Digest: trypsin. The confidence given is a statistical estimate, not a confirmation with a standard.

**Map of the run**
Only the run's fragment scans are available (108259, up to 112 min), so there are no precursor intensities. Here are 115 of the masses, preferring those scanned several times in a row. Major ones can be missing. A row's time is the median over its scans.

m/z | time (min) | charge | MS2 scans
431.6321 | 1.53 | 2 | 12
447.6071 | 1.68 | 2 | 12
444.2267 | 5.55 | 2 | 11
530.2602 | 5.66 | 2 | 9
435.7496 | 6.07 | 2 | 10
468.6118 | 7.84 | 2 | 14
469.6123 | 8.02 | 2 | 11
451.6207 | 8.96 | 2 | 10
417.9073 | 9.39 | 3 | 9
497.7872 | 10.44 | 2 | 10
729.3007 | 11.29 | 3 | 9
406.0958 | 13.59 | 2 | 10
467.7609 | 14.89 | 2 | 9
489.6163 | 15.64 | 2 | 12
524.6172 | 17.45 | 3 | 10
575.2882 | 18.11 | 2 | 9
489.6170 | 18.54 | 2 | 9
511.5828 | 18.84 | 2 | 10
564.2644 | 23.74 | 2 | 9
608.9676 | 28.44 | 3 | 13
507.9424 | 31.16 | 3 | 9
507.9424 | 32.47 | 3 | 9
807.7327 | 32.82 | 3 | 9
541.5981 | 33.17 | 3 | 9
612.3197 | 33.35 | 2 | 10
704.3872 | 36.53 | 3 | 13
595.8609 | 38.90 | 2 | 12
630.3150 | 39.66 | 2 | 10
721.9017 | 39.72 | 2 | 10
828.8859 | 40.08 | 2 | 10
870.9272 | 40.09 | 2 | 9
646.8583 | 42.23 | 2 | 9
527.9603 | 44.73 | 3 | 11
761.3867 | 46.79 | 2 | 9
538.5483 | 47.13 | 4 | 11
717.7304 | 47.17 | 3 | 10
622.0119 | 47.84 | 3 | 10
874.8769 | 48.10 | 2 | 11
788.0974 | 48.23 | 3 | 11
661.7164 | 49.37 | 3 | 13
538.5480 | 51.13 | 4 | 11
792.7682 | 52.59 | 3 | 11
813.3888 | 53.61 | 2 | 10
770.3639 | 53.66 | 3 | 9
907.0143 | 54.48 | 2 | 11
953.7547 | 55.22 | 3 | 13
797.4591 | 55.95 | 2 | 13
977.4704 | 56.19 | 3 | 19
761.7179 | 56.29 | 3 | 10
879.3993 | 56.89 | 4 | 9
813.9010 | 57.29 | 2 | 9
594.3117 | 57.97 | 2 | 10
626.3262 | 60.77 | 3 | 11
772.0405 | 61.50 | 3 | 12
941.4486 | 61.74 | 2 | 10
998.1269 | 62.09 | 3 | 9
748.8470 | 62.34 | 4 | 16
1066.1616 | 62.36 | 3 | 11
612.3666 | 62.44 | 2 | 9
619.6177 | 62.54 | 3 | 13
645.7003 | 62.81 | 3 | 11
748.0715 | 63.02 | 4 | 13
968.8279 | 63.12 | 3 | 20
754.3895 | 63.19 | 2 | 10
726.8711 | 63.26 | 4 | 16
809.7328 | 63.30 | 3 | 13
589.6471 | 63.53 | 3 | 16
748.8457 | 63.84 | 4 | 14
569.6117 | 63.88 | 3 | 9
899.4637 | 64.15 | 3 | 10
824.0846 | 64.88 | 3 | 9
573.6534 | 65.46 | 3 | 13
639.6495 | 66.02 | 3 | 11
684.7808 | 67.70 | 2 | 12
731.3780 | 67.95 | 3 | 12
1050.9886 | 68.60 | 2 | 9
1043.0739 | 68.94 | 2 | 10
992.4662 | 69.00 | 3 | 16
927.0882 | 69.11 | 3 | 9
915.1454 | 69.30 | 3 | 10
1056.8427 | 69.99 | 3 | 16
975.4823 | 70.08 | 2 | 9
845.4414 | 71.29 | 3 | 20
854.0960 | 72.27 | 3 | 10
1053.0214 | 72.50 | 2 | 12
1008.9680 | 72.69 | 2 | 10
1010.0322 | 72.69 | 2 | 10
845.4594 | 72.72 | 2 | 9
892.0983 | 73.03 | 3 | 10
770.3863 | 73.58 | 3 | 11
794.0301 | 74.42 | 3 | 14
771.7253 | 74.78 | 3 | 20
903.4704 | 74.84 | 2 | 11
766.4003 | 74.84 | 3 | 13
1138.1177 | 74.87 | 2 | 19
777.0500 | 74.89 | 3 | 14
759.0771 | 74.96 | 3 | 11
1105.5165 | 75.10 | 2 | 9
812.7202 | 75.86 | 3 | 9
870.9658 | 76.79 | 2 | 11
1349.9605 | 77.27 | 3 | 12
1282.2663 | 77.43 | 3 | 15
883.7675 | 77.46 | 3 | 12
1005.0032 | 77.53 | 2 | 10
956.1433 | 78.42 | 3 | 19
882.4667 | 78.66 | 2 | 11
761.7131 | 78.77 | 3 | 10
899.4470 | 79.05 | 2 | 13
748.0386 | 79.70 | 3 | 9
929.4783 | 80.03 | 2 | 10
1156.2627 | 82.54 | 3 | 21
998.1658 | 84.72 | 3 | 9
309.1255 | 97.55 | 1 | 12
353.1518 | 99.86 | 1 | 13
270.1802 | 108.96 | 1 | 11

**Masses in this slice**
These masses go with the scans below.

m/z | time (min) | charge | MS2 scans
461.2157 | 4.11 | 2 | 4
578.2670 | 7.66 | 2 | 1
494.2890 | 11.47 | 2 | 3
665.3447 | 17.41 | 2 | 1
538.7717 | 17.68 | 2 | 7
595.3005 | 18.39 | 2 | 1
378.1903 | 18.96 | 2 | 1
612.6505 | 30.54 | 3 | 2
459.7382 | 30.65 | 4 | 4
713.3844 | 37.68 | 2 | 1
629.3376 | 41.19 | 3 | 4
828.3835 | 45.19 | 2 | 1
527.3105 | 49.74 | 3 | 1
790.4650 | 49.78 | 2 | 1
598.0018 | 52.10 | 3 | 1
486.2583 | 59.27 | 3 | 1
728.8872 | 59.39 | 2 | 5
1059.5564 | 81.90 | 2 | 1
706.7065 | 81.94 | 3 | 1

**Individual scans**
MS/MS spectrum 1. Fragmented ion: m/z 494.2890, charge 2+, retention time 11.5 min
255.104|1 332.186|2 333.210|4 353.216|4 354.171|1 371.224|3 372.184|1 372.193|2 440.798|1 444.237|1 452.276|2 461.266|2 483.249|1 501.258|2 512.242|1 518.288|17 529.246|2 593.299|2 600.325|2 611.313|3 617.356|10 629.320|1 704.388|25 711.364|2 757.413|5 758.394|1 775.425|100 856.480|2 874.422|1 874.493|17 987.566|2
Call: IVASVGQSVK (99%)
Fragment ions: y3 333.21, b4-H2O 353.22, b4 371.22, internal-SVGQ 372.18, y4-NH3 444.24, y4 461.27, y5-NH3 501.26, y5 518.29, y6-NH3 600.33, y6 617.36, y7 704.39, y8-H2O 757.41, y8-NH3 758.39, y8 775.43, y9-H2O 856.48, y9 874.49

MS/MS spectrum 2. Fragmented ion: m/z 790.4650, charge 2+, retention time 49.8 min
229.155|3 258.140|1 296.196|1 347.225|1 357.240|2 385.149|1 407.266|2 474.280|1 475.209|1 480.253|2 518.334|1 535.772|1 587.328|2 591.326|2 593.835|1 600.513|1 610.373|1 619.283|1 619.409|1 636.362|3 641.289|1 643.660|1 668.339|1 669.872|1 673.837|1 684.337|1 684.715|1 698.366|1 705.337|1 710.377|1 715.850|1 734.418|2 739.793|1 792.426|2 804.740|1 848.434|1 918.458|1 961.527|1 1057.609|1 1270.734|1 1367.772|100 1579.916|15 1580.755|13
Call: LVPPLVITKEDIDK (90%)
Fragment ions: b4 407.27, y10^2+ 587.33, y5 619.28, b6 619.41, y7 848.43, y8 961.53, y11 1270.73, y12 1367.77, precursor 1579.92

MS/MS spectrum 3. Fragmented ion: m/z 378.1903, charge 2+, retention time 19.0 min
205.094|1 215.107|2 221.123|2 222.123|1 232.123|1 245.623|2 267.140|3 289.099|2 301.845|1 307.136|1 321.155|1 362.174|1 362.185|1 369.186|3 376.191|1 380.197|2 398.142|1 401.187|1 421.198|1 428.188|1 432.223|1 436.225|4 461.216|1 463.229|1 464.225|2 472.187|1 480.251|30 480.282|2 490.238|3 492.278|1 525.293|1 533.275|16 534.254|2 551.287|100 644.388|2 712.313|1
Call: none found

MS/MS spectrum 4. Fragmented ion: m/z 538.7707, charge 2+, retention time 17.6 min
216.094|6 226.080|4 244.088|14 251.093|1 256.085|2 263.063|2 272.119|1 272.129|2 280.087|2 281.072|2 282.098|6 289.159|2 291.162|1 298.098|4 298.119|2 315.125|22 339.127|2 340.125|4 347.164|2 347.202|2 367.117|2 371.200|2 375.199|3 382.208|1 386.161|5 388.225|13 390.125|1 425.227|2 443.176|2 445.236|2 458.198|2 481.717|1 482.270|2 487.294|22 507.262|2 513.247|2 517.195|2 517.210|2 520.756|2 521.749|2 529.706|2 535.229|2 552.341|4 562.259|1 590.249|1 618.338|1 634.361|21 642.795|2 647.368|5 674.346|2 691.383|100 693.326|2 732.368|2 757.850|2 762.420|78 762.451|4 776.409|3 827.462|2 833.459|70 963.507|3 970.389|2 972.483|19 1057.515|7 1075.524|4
Call: NEAAGFVVNR (99%)
Fragment ions: a2 216.09, b2-H2O 226.08, b2 244.09, internal-EAA 272.12, y2-NH3 272.13, y2 289.16, b3-NH3 298.10, b3 315.13, y3-NH3 371.20, internal-AGFV 375.20, b4 386.16, y3 388.23, y4 487.29, a6 562.26, b6 590.25, y5 634.36, y6-NH3 674.35, y6 691.38, y7 762.42, y8 833.46

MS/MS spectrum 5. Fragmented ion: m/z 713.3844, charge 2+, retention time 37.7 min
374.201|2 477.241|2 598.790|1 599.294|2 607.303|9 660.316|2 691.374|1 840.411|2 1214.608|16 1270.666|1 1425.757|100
Call: LVPYLYTMNRR (60%)
Fragment ions: y9-NH3^2+ 598.79, y9-NH3^2+ 13C 599.29, y9^2+ 607.30, y5-NH3 660.32, y6 840.41

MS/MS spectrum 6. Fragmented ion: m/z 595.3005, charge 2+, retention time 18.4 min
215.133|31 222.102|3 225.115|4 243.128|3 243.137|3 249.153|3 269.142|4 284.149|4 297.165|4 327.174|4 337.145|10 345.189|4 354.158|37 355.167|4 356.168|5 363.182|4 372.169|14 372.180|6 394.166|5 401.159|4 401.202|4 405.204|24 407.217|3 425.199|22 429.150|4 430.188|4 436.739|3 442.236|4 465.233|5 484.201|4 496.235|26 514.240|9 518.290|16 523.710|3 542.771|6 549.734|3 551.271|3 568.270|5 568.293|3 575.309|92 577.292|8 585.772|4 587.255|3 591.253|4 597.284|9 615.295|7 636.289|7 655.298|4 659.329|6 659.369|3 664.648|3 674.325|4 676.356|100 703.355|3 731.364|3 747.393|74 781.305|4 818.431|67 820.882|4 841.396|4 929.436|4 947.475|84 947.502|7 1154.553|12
Call: EIEAATGIETR (99%)
Fragment ions: b2 243.13, b3-H2O 354.16, b3 372.17, y8-NH3^2+ 401.20, y3 405.20, b4-H2O 425.20, y9-H2O^2+ 465.23, b5-H2O 496.24, b5 514.24, y4 518.29, y5 575.31, b6-H2O 597.28, b6 615.30, y6-NH3 659.33, y6 676.36, y7 747.39, y8 818.43, y9 947.48

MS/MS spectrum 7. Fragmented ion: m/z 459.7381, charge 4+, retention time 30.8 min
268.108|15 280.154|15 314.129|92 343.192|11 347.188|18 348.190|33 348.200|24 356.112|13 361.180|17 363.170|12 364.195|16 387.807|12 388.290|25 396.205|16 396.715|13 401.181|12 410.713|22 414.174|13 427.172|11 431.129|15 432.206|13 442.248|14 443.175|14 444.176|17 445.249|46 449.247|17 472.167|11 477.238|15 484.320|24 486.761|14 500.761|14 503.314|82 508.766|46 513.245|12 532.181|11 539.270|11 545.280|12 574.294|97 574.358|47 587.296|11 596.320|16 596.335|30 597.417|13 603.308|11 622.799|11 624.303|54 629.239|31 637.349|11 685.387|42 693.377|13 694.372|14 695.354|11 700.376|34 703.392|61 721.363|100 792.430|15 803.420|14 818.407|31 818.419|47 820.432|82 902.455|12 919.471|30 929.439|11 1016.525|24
Call: PPLHEFVPTDEADIKK (99%)
Fragment ions: y6-H2O^2+ 343.19, internal-PLH 348.20, b6^2+ 361.18, y3 388.29, b7^2+ 410.71, internal-HEF 414.17, internal-PTDE 443.18, b4 445.25, b9-H2O^2+ 500.76, y4 503.31, y9^2+ 508.77, internal-HEFV 513.25, b5 574.29, y5 574.36, b11-H2O^2+ 622.80, internal-PTDEAD 629.24, y6-H2O 685.39, y6 703.39, b6 721.36, a7 792.43, y7 818.42, b7 820.43, y8-NH3 902.46, y8 919.47, y9 1016.53

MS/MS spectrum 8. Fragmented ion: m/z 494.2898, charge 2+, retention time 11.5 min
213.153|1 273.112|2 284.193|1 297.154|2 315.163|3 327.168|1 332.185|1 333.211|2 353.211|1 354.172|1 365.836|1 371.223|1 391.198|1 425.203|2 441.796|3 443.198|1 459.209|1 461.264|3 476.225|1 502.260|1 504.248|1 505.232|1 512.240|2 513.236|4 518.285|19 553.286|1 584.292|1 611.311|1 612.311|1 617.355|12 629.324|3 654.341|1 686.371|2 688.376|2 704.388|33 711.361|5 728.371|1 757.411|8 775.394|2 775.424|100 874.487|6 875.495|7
Same precursor as scan 1 and at about the same time. Recurring here: scan 1's b4, y3, y4, y5, y6, y7, y8 and y9.
Call: IVASVGQSVK (99%)
Fragment ions: b2 213.15, b3 284.19, internal-QSV-H2O 297.15, internal-QSV 315.16, y3 333.21, b4-H2O 353.21, b4 371.22, y4 461.26, y5 518.29, y6 617.36, y7-H2O 686.37, y7 704.39, y8-H2O 757.41, y8 775.42, y9 874.49

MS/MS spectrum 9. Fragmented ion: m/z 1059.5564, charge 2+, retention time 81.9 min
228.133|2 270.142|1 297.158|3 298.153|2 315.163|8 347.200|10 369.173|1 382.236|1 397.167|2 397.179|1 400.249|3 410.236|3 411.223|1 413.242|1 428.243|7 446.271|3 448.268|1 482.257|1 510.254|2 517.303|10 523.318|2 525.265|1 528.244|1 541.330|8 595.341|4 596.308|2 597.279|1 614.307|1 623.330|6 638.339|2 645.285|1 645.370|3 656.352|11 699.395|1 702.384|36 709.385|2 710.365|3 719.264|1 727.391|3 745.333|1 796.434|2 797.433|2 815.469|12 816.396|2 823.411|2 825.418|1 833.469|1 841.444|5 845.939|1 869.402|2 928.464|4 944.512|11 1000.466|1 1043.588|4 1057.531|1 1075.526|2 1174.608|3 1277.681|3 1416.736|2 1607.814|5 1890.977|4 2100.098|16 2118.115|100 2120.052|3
Call: INSLLDANSFVEIGQAVTAR (99%)
Fragment ions: b2 228.13, b3-H2O 297.16, b3 315.16, y3 347.20, b4-H2O 410.24, b4-NH3 411.22, b4 428.24, y4 446.27, y5 517.30, b5-H2O 523.32, b5 541.33, b6-H2O 638.34, y6 645.37, b6 656.35, a7 699.40, y7 702.38, b7-H2O 709.39, b7-NH3 710.37, b7 727.39, y8 815.47, b8-H2O 823.41, b8 841.44, y16^2+ 845.94, b9 928.46, y9 944.51, y10 1043.59, b10-H2O 1057.53, b10 1075.53, b11 1174.61, y12 1277.68, b13 1416.74, y18 1890.98, precursor 2118.12

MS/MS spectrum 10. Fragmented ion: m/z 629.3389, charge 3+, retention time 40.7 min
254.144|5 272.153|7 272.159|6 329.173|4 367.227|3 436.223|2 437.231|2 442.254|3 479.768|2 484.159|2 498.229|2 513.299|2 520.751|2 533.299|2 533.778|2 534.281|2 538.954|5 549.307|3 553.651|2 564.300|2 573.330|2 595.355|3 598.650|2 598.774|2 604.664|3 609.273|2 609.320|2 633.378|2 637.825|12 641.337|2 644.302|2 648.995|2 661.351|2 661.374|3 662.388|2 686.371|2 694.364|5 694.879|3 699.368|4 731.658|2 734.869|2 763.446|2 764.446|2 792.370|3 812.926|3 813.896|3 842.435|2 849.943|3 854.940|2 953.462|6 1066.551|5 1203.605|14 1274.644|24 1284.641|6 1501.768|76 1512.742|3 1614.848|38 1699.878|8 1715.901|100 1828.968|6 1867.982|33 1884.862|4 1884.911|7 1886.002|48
Call: GITINIAHIEYQTEKR (99%)
Fragment ions: b3 272.16, y4 533.30, y8^2+ 533.78, y13^3+ 538.95, y10^2+ 637.83, y11^2+ 694.36, y14-NH3^2+ 849.94, y7 953.46, y8 1066.55, y9 1203.61, y10 1274.64, y12 1501.77, y13 1614.85, y14 1715.90, y15 1828.97, precursor 1886.00

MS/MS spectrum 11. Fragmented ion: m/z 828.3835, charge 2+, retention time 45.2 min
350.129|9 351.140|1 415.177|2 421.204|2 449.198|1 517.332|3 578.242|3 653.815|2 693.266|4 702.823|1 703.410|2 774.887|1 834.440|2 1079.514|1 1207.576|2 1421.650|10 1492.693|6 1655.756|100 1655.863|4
Call: YADVEDEMWELKK (99%)
Fragment ions: b3 350.13, internal-ADVE 415.18, a4 421.20, b4 449.20, y4 517.33, b5 578.24, y10^2+ 653.82, b6 693.27, y11-NH3^2+ 702.82, y5 703.41, y6 834.44, y9 1207.58, y11 1421.65, y12 1492.69, precursor 1655.76

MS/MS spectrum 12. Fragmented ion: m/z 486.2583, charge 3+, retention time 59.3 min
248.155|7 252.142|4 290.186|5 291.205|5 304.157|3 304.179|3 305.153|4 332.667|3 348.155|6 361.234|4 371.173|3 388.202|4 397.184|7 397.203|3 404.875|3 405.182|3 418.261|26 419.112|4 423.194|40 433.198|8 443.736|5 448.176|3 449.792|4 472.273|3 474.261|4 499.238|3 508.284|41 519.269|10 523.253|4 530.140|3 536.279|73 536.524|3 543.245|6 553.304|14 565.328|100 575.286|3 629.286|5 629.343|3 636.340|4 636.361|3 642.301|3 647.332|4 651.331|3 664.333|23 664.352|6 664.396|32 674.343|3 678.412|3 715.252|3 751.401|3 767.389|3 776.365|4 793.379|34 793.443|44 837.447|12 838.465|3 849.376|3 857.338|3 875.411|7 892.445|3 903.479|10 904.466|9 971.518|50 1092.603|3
Call: HLDGLQEVFGLTK (99%)
Fragment ions: y2 248.16, b6^2+ 332.67, b4-H2O 405.18, y4 418.26, b4 423.19, a5 508.28, b5 536.28, y5 565.33, a6 636.34, b6 664.33, y6 664.40, b7 793.38, y7 793.44, b8-NH3 875.41, b8 892.45, y8-H2O 903.48, y8-NH3 904.47

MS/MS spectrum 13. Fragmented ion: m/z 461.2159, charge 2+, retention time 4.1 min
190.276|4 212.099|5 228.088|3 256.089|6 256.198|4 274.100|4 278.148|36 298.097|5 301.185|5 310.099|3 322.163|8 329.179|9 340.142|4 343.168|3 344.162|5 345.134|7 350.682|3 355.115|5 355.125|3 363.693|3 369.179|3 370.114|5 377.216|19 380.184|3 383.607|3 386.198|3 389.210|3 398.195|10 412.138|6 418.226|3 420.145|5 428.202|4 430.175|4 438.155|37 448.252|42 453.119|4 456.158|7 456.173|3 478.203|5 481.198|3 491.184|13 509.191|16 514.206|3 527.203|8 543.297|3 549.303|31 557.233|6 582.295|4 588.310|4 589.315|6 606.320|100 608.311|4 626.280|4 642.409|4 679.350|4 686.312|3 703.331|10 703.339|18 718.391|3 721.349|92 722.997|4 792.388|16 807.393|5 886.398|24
Call: EADGTAVMK (99%)
Fragment ions: internal-DGT-H2O 256.09, internal-DGT 274.10, y2 278.15, b3-H2O 298.10, internal-GTAV 329.18, internal-ADGT 345.13, b4-H2O 355.13, y3 377.22, y4 448.25, b5-H2O 456.17, b6-H2O 527.20, y5 549.30, y6-H2O 588.31, y6 606.32, b7-H2O 626.28, y7-H2O 703.34, y7 721.35, y8 792.39

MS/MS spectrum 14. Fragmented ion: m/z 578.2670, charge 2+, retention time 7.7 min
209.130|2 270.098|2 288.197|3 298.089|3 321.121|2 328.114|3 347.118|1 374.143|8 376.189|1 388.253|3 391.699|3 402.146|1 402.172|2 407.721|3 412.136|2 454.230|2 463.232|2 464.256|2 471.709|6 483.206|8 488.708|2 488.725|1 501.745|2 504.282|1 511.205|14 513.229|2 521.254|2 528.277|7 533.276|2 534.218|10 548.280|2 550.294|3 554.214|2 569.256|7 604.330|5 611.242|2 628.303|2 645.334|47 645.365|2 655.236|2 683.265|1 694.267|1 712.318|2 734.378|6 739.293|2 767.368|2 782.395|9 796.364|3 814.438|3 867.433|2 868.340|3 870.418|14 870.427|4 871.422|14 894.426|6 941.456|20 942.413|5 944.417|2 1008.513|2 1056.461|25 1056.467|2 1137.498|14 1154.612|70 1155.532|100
Call: VNC[Carbamidomethyl]HPMEIR (99%)
Fragment ions: y2 288.20, b3 374.14, y6^2+ 391.70, internal-NC[Carbamidomethyl]H 412.14, y7^2+ 471.71, a4 483.21, b4 511.21, y4 548.28, precursor-H2O^2+ 569.26, y5-NH3 628.30, y5 645.33, b6 739.29, y6 782.40, b7 868.34, y7 942.41, y8 1056.47, precursor 1155.53
Probable second peptide in the scan: VLAHETDGALK, charge 2, m/z 577.31; its peaks: y4 388.25, b5 550.29, y8 870.43, b9 894.43, y9 941.46

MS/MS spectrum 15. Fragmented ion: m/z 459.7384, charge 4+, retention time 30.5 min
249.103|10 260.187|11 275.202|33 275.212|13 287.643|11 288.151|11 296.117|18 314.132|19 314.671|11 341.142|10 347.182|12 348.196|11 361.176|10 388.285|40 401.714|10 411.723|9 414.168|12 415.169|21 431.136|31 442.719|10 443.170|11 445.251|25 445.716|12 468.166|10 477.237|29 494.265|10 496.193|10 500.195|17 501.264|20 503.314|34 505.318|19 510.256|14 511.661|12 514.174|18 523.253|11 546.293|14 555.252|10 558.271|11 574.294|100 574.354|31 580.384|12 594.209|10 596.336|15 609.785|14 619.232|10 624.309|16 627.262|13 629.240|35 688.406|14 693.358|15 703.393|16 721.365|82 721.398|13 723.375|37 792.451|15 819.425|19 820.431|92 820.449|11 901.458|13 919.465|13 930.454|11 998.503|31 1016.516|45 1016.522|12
The same precursor as scan 7 and at about the same time. The peaks in common include scan 7's b6, b7, y3, y4, y5, y6, y8 and y9.
Call: PPLHEFVPTDEADIKK (99%)
Fragment ions: y2 275.20, internal-PTD 314.13, y3 388.29, b7-H2O^2+ 401.71, internal-DEAD 431.14, b4 445.25, y4 503.31, y13^3+ 510.26, b10-H2O^2+ 558.27, b5 574.29, y5 574.35, internal-PLHEF 624.31, internal-PTDEAD 629.24, y6 703.39, b6 721.37, internal-PLHEFV 723.38, b7 820.43, y8-H2O 901.46, y8 919.47, y9-H2O 998.50, y9 1016.52

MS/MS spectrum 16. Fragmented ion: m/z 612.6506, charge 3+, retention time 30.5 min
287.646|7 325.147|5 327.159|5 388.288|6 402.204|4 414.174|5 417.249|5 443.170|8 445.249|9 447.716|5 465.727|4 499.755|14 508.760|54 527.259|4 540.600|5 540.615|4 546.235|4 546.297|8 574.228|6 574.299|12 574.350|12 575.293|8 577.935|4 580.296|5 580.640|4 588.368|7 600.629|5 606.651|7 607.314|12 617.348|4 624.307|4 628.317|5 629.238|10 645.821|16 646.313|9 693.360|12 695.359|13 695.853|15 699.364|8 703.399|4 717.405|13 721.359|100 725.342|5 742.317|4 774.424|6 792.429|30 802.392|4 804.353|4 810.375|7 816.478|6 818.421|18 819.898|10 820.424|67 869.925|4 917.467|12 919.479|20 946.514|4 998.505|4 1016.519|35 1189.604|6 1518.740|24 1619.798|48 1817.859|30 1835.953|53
The same neutral mass as scan 15, at another charge and at about the same time. Recurring here: scan 15's b5, b6, b7, y3, y5, y6, y8 and y9.
Call: PPLHEFVPTDEADIKK (99%)
Fragment ions: b5^2+ 287.65, y3 388.29, internal-HEF 414.17, internal-PTDE 443.17, b4 445.25, y9-H2O^2+ 499.76, y9^2+ 508.76, internal-LHEF 527.26, a5 546.30, b5 574.30, y5 574.35, precursor-H2O^3+ 606.65, internal-PLHEF 624.31, internal-PTDEAD 629.24, y6 703.40, b6 721.36, a7 792.43, y7 818.42, b7 820.42, b8 917.47, y8 919.48, y9-H2O 998.51, y9 1016.52

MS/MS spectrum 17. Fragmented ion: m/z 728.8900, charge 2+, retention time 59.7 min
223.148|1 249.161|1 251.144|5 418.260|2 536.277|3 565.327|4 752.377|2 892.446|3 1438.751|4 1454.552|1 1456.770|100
The same neutral mass as scan 12, at another charge and at about the same time. Shared peaks include scan 12's b5, b8, y4 and y5.
Call: HLDGLQEVFGLTK (90%)
Fragment ions: y4 418.26, b5 536.28, y5 565.33, b8 892.45

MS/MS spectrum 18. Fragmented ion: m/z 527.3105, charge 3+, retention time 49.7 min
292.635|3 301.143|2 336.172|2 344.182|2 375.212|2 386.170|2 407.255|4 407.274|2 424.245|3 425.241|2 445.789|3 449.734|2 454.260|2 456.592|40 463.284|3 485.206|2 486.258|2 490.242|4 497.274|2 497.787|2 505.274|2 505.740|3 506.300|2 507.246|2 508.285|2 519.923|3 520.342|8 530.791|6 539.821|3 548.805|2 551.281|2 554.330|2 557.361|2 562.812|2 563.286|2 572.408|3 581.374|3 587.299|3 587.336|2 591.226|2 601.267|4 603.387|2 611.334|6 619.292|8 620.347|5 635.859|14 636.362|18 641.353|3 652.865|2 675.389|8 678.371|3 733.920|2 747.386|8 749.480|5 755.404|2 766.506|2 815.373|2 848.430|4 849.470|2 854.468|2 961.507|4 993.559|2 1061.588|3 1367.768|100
Same neutral mass as scan 2, in a different charge state and at about the same time. Recurring here: that scan's y5, y7, y8, y10^2+ and y12.
Call: LVPPLVITKEDIDK (99%)
Fragment ions: y5-H2O^2+ 301.14, b4 407.26, y11^3+ 424.25, y12^3+ 456.59, y4 490.24, b5 520.34, y9^2+ 530.79, y10^2+ 587.34, y5-H2O 601.27, y5 619.29, y11^2+ 635.86, y11^2+ 13C 636.36, y12-H2O^2+ 675.39, y13^2+ 733.92, y6 747.39, y7 848.43, y8 961.51, y12 1367.77

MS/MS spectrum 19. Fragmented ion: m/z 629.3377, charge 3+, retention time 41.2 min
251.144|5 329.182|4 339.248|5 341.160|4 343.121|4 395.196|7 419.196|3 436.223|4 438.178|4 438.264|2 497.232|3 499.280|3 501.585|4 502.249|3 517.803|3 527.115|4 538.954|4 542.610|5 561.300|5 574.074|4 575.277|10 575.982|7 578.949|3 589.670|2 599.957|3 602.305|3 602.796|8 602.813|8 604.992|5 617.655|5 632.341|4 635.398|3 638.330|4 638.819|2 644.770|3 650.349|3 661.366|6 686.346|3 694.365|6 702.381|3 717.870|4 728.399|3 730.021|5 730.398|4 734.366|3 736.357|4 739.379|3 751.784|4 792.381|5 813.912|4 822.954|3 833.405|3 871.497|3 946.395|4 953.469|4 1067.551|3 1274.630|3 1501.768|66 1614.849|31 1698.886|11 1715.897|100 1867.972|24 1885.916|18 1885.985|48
The same precursor as scan 10 and at about the same time. The peaks in common include that scan's y7, y10, y11^2+, y12, y13, y13^3+ and y14.
Call: GITINIAHIEYQTEKR (98%)
Fragment ions: internal-TIN 329.18, b5 499.28, y13^3+ 538.95, y9^2+ 602.31, y11^2+ 694.37, y7 953.47, y10 1274.63, y12 1501.77, y13 1614.85, y14 1715.90

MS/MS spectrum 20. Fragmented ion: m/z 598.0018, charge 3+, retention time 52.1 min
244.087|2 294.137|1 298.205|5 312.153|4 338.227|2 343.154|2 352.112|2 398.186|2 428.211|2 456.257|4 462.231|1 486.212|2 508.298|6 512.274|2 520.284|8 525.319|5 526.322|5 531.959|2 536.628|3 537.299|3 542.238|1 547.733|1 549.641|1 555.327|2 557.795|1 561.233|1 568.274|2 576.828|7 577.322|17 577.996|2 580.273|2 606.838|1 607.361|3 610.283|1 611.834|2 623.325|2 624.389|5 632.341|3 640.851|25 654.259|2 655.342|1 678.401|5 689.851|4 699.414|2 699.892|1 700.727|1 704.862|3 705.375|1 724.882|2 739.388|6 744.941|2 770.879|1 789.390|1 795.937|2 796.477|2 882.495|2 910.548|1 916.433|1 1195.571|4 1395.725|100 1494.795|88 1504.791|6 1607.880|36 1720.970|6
Call: ALIVDQLENTAVPRPR (99%)
Fragment ions: y4-NH3 508.30, y9^2+ 520.28, y4 525.32, y14^3+ 536.63, y10^2+ 576.83, y5-NH3 607.36, y5 624.39, y11-NH3^2+ 632.34, y11^2+ 640.85, y6-NH3 678.40, y12-NH3^2+ 689.85, y13-NH3^2+ 739.39, y14-NH3^2+ 795.94, y7 796.48, b8 882.50, y12 1395.73, y13 1494.80, y14 1607.88, y15 1720.97

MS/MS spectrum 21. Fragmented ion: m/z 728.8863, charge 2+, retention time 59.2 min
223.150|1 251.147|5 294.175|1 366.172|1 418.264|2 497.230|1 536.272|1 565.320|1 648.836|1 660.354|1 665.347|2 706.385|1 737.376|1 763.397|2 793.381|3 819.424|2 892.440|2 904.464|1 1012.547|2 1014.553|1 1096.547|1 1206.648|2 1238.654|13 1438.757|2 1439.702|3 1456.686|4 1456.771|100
Same neutral mass as scan 12, in a different charge state and at about the same time. Recurring here: scan 12's b5, b7, b8, y4 and y5.
Call: HLDGLQEVFGLTK (90%)
Fragment ions: a2 223.15, b2 251.15, b3 366.17, y4 418.26, b5 536.27, y5 565.32, y12^2+ 660.35, b7 793.38, b8 892.44, y8-NH3 904.46, b10 1096.55, y11 1206.65, precursor 1456.77

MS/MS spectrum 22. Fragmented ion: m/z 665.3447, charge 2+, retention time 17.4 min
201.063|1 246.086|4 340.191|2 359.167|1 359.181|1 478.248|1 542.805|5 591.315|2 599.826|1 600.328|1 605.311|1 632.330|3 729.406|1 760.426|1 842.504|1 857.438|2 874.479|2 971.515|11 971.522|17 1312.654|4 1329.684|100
Call: MNIPNKNELTR (99%)
Fragment ions: b2 246.09, y9^2+ 542.81, y10-NH3^2+ 591.32, y10^2+ 599.83, y10^2+ 13C 600.33, y5 632.33, y6 760.43, y7-NH3 857.44, y7 874.48, y8 971.52, precursor 1329.68

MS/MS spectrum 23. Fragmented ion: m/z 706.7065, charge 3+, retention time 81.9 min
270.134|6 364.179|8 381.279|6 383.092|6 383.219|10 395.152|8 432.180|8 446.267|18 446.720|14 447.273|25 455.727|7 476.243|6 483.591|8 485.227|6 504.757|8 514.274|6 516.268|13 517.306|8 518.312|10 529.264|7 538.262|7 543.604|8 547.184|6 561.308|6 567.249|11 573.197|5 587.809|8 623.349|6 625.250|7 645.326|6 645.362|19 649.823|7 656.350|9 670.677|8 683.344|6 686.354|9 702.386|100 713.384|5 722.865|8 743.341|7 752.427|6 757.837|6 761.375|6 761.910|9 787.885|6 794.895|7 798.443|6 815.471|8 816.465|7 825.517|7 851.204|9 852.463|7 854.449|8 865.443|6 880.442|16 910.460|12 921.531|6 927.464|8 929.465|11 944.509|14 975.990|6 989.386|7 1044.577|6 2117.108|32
Same neutral mass as scan 9, in a different charge state and at about the same time. Shared peaks include scan 9's b6, y4, y5, y6, y7, y8 and y9.
Call: INSLLDANSFVEIGQAVTAR (90%)
Fragment ions: y4 446.27, y5 517.31, y6 645.36, b6 656.35, y7 702.39, y14-H2O^2+ 722.87, y8-NH3 798.44, y8 815.47, b9-H2O 910.46, y9 944.51

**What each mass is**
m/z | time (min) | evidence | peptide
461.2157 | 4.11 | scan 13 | EADGTAVMK
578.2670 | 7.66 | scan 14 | VNC[Carbamidomethyl]HPMEIR
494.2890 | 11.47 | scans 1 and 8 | IVASVGQSVK
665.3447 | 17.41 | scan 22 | MNIPNKNELTR
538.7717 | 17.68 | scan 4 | NEAAGFVVNR
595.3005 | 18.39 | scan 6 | EIEAATGIETR
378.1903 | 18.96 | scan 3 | unassigned
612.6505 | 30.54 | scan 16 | PPLHEFVPTDEADIKK
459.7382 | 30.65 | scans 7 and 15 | PPLHEFVPTDEADIKK
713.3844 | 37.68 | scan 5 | LVPYLYTMNRR (uncertain)
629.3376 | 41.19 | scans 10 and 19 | GITINIAHIEYQTEKR
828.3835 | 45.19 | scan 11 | YADVEDEMWELKK
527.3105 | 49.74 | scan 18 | LVPPLVITKEDIDK
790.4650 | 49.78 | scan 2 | LVPPLVITKEDIDK
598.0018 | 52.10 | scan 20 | ALIVDQLENTAVPRPR
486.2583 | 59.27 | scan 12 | HLDGLQEVFGLTK
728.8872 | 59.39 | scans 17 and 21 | HLDGLQEVFGLTK
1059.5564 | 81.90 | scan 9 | INSLLDANSFVEIGQAVTAR
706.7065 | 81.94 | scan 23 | INSLLDANSFVEIGQAVTAR